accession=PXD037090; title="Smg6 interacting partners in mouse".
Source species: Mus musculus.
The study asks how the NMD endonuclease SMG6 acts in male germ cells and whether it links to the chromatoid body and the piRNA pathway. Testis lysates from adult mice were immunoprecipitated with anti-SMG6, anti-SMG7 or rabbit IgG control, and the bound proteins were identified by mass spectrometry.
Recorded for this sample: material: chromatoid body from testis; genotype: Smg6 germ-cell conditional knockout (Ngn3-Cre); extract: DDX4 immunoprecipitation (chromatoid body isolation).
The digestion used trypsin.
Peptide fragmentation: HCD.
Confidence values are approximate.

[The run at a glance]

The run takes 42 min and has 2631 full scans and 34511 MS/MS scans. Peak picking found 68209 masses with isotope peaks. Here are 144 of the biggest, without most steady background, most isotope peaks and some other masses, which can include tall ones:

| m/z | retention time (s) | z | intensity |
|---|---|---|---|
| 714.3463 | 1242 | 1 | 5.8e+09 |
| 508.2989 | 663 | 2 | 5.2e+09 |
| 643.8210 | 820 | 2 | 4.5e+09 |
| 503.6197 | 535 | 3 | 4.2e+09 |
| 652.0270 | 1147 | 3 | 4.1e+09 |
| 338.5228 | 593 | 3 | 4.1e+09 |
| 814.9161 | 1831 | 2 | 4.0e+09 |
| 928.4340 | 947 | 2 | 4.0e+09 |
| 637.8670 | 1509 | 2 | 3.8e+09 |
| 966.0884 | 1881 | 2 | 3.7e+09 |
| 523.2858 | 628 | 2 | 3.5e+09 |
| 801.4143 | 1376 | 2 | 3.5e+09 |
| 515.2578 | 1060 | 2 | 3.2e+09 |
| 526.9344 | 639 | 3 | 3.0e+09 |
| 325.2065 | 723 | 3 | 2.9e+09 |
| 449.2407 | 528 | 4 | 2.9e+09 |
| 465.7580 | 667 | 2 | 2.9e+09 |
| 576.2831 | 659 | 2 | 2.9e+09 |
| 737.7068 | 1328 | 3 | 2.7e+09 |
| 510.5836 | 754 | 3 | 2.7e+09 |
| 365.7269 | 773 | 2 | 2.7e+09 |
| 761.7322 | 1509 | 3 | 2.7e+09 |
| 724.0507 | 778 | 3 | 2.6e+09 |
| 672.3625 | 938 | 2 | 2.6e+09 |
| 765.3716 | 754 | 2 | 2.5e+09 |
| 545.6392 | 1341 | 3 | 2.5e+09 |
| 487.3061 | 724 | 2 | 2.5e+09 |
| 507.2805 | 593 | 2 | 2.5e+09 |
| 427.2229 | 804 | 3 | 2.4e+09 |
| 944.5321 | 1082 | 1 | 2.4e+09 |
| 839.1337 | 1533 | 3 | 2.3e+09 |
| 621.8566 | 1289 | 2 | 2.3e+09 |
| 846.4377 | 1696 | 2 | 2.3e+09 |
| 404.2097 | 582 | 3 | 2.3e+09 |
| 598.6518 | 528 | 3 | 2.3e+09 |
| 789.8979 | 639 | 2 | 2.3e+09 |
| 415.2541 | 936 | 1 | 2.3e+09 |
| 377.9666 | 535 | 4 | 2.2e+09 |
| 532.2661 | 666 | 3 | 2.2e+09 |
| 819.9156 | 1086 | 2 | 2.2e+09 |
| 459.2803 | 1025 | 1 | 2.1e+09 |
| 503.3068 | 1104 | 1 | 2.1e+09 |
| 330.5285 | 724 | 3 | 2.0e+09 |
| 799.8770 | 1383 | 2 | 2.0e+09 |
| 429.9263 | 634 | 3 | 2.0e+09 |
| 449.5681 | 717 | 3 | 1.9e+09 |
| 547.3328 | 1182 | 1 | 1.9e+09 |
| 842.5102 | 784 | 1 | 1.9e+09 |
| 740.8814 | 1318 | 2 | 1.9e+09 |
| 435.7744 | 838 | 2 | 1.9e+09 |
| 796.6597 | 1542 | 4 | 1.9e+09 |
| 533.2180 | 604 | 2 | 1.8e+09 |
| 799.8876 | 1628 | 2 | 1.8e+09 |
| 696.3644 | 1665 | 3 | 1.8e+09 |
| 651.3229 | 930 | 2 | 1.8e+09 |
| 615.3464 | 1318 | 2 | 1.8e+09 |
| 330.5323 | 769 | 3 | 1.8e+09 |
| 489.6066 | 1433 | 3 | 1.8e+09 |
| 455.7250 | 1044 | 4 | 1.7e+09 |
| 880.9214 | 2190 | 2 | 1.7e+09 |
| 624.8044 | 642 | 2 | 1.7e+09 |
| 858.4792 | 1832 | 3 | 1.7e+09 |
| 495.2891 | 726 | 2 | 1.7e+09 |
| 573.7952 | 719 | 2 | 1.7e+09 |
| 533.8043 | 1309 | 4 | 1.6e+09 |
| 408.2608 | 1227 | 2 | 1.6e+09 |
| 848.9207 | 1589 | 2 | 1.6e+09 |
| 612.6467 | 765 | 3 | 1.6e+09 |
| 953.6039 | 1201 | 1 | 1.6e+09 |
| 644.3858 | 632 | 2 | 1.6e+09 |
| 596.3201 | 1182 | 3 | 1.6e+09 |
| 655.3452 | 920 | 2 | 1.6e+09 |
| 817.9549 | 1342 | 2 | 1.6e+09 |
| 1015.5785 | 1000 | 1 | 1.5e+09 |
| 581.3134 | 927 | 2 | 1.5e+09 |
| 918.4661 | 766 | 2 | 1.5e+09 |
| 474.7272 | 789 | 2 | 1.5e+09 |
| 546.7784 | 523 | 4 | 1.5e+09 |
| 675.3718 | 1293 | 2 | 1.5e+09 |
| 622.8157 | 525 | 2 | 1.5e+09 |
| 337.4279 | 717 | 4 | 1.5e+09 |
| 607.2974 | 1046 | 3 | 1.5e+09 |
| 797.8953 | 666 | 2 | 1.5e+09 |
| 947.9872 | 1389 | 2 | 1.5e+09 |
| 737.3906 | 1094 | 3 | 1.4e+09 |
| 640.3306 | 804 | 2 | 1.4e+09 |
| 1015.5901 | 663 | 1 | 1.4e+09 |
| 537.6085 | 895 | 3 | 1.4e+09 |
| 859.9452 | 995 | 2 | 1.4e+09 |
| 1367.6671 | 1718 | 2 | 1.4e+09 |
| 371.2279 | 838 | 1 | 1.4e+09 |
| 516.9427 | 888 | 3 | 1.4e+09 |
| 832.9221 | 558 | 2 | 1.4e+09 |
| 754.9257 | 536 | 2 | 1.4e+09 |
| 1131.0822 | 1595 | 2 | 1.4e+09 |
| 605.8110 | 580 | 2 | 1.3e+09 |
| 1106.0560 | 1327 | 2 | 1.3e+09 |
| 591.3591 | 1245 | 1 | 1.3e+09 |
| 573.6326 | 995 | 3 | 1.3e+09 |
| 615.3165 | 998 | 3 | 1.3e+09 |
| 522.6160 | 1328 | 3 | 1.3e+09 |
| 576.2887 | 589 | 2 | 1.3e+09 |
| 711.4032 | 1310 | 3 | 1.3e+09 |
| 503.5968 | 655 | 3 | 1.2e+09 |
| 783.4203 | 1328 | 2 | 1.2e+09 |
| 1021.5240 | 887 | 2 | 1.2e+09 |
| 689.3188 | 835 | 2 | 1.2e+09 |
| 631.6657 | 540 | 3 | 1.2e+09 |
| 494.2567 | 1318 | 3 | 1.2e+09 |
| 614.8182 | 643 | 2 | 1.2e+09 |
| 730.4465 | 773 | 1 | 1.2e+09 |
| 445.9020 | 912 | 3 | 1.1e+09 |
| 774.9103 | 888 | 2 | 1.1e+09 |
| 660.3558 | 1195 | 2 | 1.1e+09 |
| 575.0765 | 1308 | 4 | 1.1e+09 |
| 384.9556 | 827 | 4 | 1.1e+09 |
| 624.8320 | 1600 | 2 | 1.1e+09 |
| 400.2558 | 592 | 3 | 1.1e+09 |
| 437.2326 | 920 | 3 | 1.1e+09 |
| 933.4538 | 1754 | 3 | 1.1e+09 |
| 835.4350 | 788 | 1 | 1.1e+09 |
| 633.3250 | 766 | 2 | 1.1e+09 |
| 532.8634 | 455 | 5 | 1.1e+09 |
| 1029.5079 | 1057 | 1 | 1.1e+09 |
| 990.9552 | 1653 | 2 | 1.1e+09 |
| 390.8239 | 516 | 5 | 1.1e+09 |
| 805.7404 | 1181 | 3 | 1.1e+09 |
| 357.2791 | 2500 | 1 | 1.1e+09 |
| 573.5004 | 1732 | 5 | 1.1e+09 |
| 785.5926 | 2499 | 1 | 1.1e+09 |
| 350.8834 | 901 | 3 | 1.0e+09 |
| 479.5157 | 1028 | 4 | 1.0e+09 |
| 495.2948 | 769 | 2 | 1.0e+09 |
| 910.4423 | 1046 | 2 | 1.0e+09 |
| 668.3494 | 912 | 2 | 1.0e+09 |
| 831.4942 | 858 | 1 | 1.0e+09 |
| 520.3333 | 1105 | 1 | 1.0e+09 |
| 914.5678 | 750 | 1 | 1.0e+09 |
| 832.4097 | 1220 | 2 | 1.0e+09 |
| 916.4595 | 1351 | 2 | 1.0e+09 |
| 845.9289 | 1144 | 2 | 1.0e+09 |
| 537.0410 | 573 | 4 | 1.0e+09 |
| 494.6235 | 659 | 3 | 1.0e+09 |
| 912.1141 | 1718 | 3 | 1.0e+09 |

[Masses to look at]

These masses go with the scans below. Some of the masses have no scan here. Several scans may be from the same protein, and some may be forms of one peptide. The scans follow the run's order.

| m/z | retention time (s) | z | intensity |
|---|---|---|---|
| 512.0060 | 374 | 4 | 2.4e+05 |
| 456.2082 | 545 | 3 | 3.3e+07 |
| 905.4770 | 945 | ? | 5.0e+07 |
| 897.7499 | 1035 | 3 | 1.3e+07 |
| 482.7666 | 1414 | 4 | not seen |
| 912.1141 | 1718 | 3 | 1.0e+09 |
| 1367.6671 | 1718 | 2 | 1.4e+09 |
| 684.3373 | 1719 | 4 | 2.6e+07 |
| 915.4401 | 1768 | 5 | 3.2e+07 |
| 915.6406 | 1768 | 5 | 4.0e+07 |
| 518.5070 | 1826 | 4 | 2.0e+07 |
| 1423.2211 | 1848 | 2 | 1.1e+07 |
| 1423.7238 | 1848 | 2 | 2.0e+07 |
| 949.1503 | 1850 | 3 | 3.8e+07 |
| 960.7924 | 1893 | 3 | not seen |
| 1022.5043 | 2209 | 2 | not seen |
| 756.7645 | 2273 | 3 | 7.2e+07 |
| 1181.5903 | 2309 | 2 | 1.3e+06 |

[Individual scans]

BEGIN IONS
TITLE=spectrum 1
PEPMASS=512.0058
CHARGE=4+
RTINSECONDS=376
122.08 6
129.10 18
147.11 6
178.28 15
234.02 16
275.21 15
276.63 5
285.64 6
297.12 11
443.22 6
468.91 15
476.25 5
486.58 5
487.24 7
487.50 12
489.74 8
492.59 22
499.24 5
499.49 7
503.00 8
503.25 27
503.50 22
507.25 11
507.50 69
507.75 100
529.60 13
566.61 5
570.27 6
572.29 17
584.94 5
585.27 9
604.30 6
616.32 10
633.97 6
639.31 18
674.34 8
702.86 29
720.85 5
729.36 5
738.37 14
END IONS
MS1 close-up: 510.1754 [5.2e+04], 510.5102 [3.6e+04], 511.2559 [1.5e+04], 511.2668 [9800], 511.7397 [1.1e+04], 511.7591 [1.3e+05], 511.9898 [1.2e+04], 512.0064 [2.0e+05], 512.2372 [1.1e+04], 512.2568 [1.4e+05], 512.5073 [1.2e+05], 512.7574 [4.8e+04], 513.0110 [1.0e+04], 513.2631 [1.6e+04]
Fragment assignments: -
Match: none found

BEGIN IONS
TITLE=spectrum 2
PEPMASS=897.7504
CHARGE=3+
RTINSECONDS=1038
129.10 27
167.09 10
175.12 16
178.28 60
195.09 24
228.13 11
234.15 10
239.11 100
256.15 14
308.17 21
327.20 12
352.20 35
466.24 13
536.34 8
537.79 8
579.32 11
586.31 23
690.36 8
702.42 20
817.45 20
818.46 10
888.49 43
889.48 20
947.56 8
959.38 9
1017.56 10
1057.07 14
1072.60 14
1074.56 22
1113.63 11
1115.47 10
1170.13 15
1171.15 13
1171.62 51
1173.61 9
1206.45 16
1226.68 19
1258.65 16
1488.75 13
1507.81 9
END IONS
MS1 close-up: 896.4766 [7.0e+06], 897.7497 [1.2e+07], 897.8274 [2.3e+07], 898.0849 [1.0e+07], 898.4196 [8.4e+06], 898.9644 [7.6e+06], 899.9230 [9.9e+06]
Fragment assignments: 1171.62 (y10), 888.49 (y8), 586.31 (y10 2+), 1074.56 (y9), 817.45 (y7), 702.42 (y6), 175.12 (y1), 1258.65 (y11), 1206.45 (b10), 959.38 (b8), 537.79 (y9 2+)
Match: KLEENDDDSC(cam)LNSPWADNTALKR (highly likely)
From: Cilia- and flagella-associated protein 298 (Cfap298, Q8BL95)

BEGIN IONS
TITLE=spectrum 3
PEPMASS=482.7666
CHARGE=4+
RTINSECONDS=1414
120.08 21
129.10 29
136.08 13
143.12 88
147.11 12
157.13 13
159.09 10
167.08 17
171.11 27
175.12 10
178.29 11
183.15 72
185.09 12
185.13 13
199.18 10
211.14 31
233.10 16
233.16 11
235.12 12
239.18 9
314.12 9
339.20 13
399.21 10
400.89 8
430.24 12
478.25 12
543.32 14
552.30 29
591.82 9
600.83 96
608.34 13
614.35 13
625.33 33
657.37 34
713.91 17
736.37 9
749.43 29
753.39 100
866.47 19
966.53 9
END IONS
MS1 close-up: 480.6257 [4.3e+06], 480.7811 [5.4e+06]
Fragment assignments: 600.83 (y10 2+), 143.12 (a2), 657.37 (y11 2+), 749.43 (y13 2+), 129.10 (y1-H2O), 552.30 (y9 2+), 171.11 (b2), 713.91 (y12 2+), 147.11 (y1), 966.53 (y8), 591.82 (y10-H2O 2+), 400.89 (y10 3+)
Match: GLEMALLPHLQDHNLVK (almost certain)
From: Conserved oligomeric Golgi complex subunit 7 (Cog7, Q3UM29)

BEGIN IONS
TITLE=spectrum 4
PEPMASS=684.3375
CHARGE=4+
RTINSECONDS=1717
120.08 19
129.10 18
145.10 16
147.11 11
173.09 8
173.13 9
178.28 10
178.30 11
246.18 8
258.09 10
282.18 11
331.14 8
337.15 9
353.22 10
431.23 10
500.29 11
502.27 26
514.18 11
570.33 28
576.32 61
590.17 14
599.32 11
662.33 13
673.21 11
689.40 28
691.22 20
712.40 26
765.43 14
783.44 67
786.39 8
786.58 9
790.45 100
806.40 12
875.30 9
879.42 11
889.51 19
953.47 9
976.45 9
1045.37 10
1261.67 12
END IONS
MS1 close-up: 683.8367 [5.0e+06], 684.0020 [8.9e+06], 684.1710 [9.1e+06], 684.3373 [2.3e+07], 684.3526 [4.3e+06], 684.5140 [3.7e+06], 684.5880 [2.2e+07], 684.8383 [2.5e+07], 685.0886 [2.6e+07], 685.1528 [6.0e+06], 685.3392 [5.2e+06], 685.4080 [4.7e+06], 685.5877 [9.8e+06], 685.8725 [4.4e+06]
Fragment assignments: 790.45 (y7), 783.44 (b8), 576.32 (y5), 689.40 (y6), 502.27 (b5), 712.40 (b7), 691.22 (internal PC(cam)C(cam)GDT), 889.51 (y8), 120.08 (imm(F)), 129.10 (y1-H2O), 765.43 (b8-H2O), 590.17 (internal PC(cam)C(cam)GD), 1261.67 (y12), 599.32 (b6), 147.11 (y1), 282.18 (internal PLA), 258.09 (internal PC(cam)), 431.23 (internal PSVF), 976.45 (y18 2+), 246.18 (y2), 331.14 (internal LGC(cam))
Match: APSVFPLAPC(cam)C(cam)GDTPSSTVTLGC(cam)LVK (highly likely)

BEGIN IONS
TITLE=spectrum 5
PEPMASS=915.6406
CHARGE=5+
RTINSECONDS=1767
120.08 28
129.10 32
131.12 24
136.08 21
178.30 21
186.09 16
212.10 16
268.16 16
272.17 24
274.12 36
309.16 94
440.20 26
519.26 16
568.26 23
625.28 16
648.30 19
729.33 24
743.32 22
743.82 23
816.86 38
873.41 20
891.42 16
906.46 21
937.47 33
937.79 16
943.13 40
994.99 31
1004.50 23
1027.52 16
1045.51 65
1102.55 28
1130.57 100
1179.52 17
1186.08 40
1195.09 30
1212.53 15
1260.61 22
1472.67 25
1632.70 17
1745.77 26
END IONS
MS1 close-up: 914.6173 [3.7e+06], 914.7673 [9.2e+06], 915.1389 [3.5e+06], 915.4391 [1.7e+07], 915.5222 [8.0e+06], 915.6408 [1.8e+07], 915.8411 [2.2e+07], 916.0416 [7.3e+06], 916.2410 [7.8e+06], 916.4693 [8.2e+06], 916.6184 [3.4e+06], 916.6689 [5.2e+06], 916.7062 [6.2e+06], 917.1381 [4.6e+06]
Fragment assignments: 1130.57 (y19 2+), 309.16 (internal PPN), 1045.51 (y17 2+), 943.13 (y24 3+), 1186.08 (y20-NH3 2+), 816.86 (b14 2+), 274.12 (b2), 937.47 (y15 2+), 129.10 (y1-H2O), 994.99 (y16 2+), 120.08 (imm(F)), 1745.77 (b15), 440.20 (internal PPNM), 568.26 (internal PPNMQ), 743.82 (b13 2+ M+1), 1004.50 (y8), 743.32 (b13 2+), 648.30 (y5), 1632.70 (b14), 625.28 (internal PPNMQG), 212.10 (internal PN), 186.09 (internal QG), 519.26 (y4), 891.42 (y7)
Match: LC(cam)SEMEELAEHGVFLPPNMQGLTDEQIEELKLKDEWGEK via the M+2 peak (more likely than not); LC(cam)SEMEELAEHGVFLPPNMQ(deam)GLTDEQIEELKLKDEWGEK via the M+1 peak (less likely)
From: Cilia- and flagella-associated protein 298 (Cfap298, Q8BL95)

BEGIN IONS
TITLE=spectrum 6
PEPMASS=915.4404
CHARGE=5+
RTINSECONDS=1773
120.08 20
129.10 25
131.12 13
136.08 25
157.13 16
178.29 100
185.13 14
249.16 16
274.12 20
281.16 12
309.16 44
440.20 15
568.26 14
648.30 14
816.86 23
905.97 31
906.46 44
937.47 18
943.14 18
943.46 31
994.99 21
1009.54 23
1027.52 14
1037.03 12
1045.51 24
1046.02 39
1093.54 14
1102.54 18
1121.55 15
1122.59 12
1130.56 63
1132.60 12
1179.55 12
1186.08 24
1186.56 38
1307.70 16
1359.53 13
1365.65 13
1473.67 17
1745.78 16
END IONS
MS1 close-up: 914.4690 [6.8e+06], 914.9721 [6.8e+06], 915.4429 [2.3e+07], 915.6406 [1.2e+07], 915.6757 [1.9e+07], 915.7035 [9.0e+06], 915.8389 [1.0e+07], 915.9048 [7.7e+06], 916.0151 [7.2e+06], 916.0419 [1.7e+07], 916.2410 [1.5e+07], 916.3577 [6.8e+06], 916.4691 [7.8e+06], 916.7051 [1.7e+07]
Fragment assignments: 1130.56 (y19 2+), 309.16 (internal PPN), 1046.02 (y17 2+ M+1), 129.10 (y1-H2O), 1186.08 (y20-NH3 2+), 1045.51 (y17 2+), 816.86 (b14 2+), 994.99 (y16 2+), 274.12 (b2), 120.08 (imm(F)), 937.47 (y15 2+), 943.14 (y24 3+), 1745.78 (b15), 1121.55 (y19-H2O 2+), 440.20 (internal PPNM), 1093.54 (y18-NH3 2+), 648.30 (y5), 1365.65 (y23 2+), 1132.60 (y9)
Match: LC(cam)SEMEELAEHGVFLPPNMQGLTDEQIEELKLKDEWGEK via the M+1 peak (highly likely)
From: Cilia- and flagella-associated protein 298 (Cfap298, Q8BL95)

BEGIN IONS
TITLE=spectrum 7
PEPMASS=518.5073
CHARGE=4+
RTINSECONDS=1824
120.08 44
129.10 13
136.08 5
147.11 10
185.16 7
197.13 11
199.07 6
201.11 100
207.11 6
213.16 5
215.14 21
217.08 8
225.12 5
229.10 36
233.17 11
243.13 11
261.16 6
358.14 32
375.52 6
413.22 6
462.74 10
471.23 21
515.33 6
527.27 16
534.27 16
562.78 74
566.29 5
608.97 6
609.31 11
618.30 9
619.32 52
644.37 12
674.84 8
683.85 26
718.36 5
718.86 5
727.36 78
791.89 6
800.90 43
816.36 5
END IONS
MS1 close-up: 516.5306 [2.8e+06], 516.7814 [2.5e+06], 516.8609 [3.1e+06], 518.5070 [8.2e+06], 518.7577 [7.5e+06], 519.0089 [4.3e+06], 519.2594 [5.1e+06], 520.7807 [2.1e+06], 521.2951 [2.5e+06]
Fragment assignments: -
Match: unknown

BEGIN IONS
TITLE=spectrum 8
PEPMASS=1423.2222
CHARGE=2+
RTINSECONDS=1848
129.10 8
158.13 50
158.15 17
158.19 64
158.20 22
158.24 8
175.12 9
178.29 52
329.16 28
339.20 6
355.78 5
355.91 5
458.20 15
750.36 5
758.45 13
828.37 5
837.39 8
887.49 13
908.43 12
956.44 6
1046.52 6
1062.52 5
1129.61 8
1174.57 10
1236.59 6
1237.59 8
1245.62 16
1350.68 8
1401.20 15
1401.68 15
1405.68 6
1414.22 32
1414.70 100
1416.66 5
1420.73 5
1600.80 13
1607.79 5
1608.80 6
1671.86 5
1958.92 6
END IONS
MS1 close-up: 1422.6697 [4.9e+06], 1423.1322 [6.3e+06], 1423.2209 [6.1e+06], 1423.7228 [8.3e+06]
Fragment assignments: 1414.70 (precursor-NH3 2+), 1414.22 (precursor-H2O 2+), 329.16 (b3), 1245.62 (b11), 458.20 (b4), 758.45 (y7), 887.49 (y8), 1600.80 (y15), 1174.57 (b10), 175.12 (y1), 1129.61 (y10), 1046.52 (b9), 1958.92 (b18), 1671.86 (y16)
Match: RGDESQFLLQAPGSTELEELTAQVAR (highly likely)
From: Cilia- and flagella-associated protein 298 (Cfap298, Q8BL95)

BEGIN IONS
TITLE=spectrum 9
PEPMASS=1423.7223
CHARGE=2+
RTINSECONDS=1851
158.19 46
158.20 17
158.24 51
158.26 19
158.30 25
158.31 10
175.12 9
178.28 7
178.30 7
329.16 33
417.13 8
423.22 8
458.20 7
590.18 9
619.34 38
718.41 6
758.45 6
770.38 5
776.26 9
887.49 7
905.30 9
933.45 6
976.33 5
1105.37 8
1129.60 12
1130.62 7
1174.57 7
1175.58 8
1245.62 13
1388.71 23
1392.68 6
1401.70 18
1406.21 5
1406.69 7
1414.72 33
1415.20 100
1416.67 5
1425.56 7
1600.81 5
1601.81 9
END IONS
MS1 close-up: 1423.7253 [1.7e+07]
Fragment assignments: 1414.72 (precursor-NH3 2+), 329.16 (b3), 1245.62 (b11), 1129.60 (y10), 1601.81 (y15 M+1), 175.12 (y1), 1175.58 (b10 M+1), 458.20 (b4), 887.49 (y8), 1174.57 (b10), 758.45 (y7), 933.45 (b8), 1600.81 (y15)
Match: RGDESQFLLQAPGSTELEELTAQVAR via the M+1 peak (highly likely)
From: Cilia- and flagella-associated protein 298 (Cfap298, Q8BL95)

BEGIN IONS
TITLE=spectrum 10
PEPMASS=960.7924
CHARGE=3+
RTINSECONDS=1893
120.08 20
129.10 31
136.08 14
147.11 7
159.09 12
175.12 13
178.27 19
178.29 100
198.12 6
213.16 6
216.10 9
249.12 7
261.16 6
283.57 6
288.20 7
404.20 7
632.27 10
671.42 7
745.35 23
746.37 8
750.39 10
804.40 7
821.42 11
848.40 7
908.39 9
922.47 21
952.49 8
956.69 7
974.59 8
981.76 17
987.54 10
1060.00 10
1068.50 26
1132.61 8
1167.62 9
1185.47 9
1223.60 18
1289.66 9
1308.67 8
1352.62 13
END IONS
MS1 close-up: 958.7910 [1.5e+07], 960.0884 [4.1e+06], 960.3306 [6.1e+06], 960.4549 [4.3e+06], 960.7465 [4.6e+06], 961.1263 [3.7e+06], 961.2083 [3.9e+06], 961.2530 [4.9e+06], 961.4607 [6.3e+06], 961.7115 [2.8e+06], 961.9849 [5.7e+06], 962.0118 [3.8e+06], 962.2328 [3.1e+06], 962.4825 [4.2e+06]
Fragment assignments: 1068.50 (y18 2+), 745.35 (b6), 922.47 (y8), 120.08 (imm(F)), 1223.60 (y10), 175.12 (y1), 1352.62 (y11), 159.09 (imm(W)), 821.42 (y7), 750.39 (y6), 1060.00 (y18-NH3 2+), 632.27 (b5), 804.40 (y7-NH3)
Match: C(cam)KLDDIPPNSLFQEDWTAFQNSVR (highly likely)
From: Conserved oligomeric Golgi complex subunit 7 (Cog7, Q3UM29)

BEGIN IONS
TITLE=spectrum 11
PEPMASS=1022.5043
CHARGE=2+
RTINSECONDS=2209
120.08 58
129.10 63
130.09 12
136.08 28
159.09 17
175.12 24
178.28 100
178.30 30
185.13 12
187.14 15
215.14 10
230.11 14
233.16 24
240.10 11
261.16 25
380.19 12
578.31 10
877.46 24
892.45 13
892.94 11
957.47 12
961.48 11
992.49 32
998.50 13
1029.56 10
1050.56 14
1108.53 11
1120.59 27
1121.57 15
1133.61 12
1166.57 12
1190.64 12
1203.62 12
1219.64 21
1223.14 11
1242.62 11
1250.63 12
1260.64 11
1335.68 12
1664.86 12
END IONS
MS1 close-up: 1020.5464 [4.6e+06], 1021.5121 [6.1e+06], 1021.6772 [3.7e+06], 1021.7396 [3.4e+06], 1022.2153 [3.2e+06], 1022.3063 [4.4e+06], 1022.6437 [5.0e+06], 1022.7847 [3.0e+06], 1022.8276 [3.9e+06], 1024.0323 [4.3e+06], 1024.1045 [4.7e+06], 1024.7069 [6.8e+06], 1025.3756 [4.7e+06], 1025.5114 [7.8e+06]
Fragment assignments: 120.08 (imm(F)), 992.49 (y8), 1120.59 (y9), 261.16 (b2), 175.12 (y1), 877.46 (y7), 233.16 (a2), 1219.64 (y10), 159.09 (imm(W)), 578.31 (y5)
Match: FLADDFDVKDWINAAFR via the M+1 peak (highly likely)
From: Conserved oligomeric Golgi complex subunit 7 (Cog7, Q3UM29)

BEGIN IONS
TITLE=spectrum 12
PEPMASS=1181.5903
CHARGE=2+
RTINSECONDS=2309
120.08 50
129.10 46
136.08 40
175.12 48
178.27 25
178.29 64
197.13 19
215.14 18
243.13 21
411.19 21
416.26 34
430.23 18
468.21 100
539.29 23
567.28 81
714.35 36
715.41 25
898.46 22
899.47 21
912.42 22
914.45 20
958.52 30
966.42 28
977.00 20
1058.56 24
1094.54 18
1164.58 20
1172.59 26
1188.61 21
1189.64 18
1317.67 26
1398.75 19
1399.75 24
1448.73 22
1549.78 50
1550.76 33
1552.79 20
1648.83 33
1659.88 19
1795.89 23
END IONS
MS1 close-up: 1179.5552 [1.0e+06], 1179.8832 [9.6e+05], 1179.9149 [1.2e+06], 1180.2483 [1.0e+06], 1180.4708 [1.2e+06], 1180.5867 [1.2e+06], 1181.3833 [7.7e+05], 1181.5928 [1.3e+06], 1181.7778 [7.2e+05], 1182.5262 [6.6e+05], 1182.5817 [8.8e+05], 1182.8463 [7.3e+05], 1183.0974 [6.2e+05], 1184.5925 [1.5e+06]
Fragment assignments: 468.21 (b5), 567.28 (b6), 120.08 (imm(F)), 1549.78 (y13), 175.12 (y1), 714.35 (b7), 416.26 (y3), 1648.83 (y14), 958.52 (y8), 1317.67 (y11), 1172.59 (precursor-H2O 2+), 715.41 (y6), 1795.89 (y15), 898.46 (y15 2+), 1448.73 (y12), 411.19 (b4), 914.45 (b9), 1094.54 (b20 2+)
Match: (pyro)-QVEAGVFVTMEMVKDALDQLR (almost certain)
From: Cilia- and flagella-associated protein 298 (Cfap298, Q8BL95)

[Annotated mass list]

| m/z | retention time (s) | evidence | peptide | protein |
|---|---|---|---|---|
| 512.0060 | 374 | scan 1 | unknown | - |
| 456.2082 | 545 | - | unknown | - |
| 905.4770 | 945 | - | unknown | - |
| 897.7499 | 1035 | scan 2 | KLEENDDDSC(cam)LNSPWADNTALKR | Cfap298 |
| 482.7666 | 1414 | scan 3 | GLEMALLPHLQDHNLVK | Cog7 |
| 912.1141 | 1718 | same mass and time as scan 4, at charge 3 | APSVFPLAPC(cam)C(cam)GDTPSSTVTLGC(cam)LVK | - |
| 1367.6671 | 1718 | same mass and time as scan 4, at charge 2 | APSVFPLAPC(cam)C(cam)GDTPSSTVTLGC(cam)LVK | - |
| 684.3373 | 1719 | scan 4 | APSVFPLAPC(cam)C(cam)GDTPSSTVTLGC(cam)LVK | - |
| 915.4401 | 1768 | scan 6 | LC(cam)SEMEELAEHGVFLPPNMQGLTDEQIEELKLKDEWGEK via the M+1 peak | Cfap298 |
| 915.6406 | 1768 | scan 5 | LC(cam)SEMEELAEHGVFLPPNMQGLTDEQIEELKLKDEWGEK via the M+2 peak (uncertain) | Cfap298 |
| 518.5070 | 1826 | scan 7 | unknown | - |
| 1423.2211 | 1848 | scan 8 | RGDESQFLLQAPGSTELEELTAQVAR | Cfap298 |
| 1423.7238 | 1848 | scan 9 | RGDESQFLLQAPGSTELEELTAQVAR via the M+1 peak | Cfap298 |
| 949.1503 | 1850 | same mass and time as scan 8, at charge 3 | RGDESQFLLQAPGSTELEELTAQVAR | Cfap298 |
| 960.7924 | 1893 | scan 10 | C(cam)KLDDIPPNSLFQEDWTAFQNSVR | Cog7 |
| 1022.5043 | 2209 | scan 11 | FLADDFDVKDWINAAFR via the M+1 peak | Cog7 |
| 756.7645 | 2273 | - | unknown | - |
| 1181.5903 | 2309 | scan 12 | (pyro)-QVEAGVFVTMEMVKDALDQLR | Cfap298 |

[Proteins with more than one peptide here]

- Scans 2, 5, 6, 8, 9 and 12: 4 peptides of Cilia- and flagella-associated protein 298 (Cfap298, Q8BL95). These scans cover residues 8-33, 44-82, 127-147 and 255-277 of its 290 residues.
- Scans 3, 10 and 11: 3 peptides of Conserved oligomeric Golgi complex subunit 7 (Cog7, Q3UM29). These scans cover residues 6-22, 327-343 and 447-470 of its 770 residues.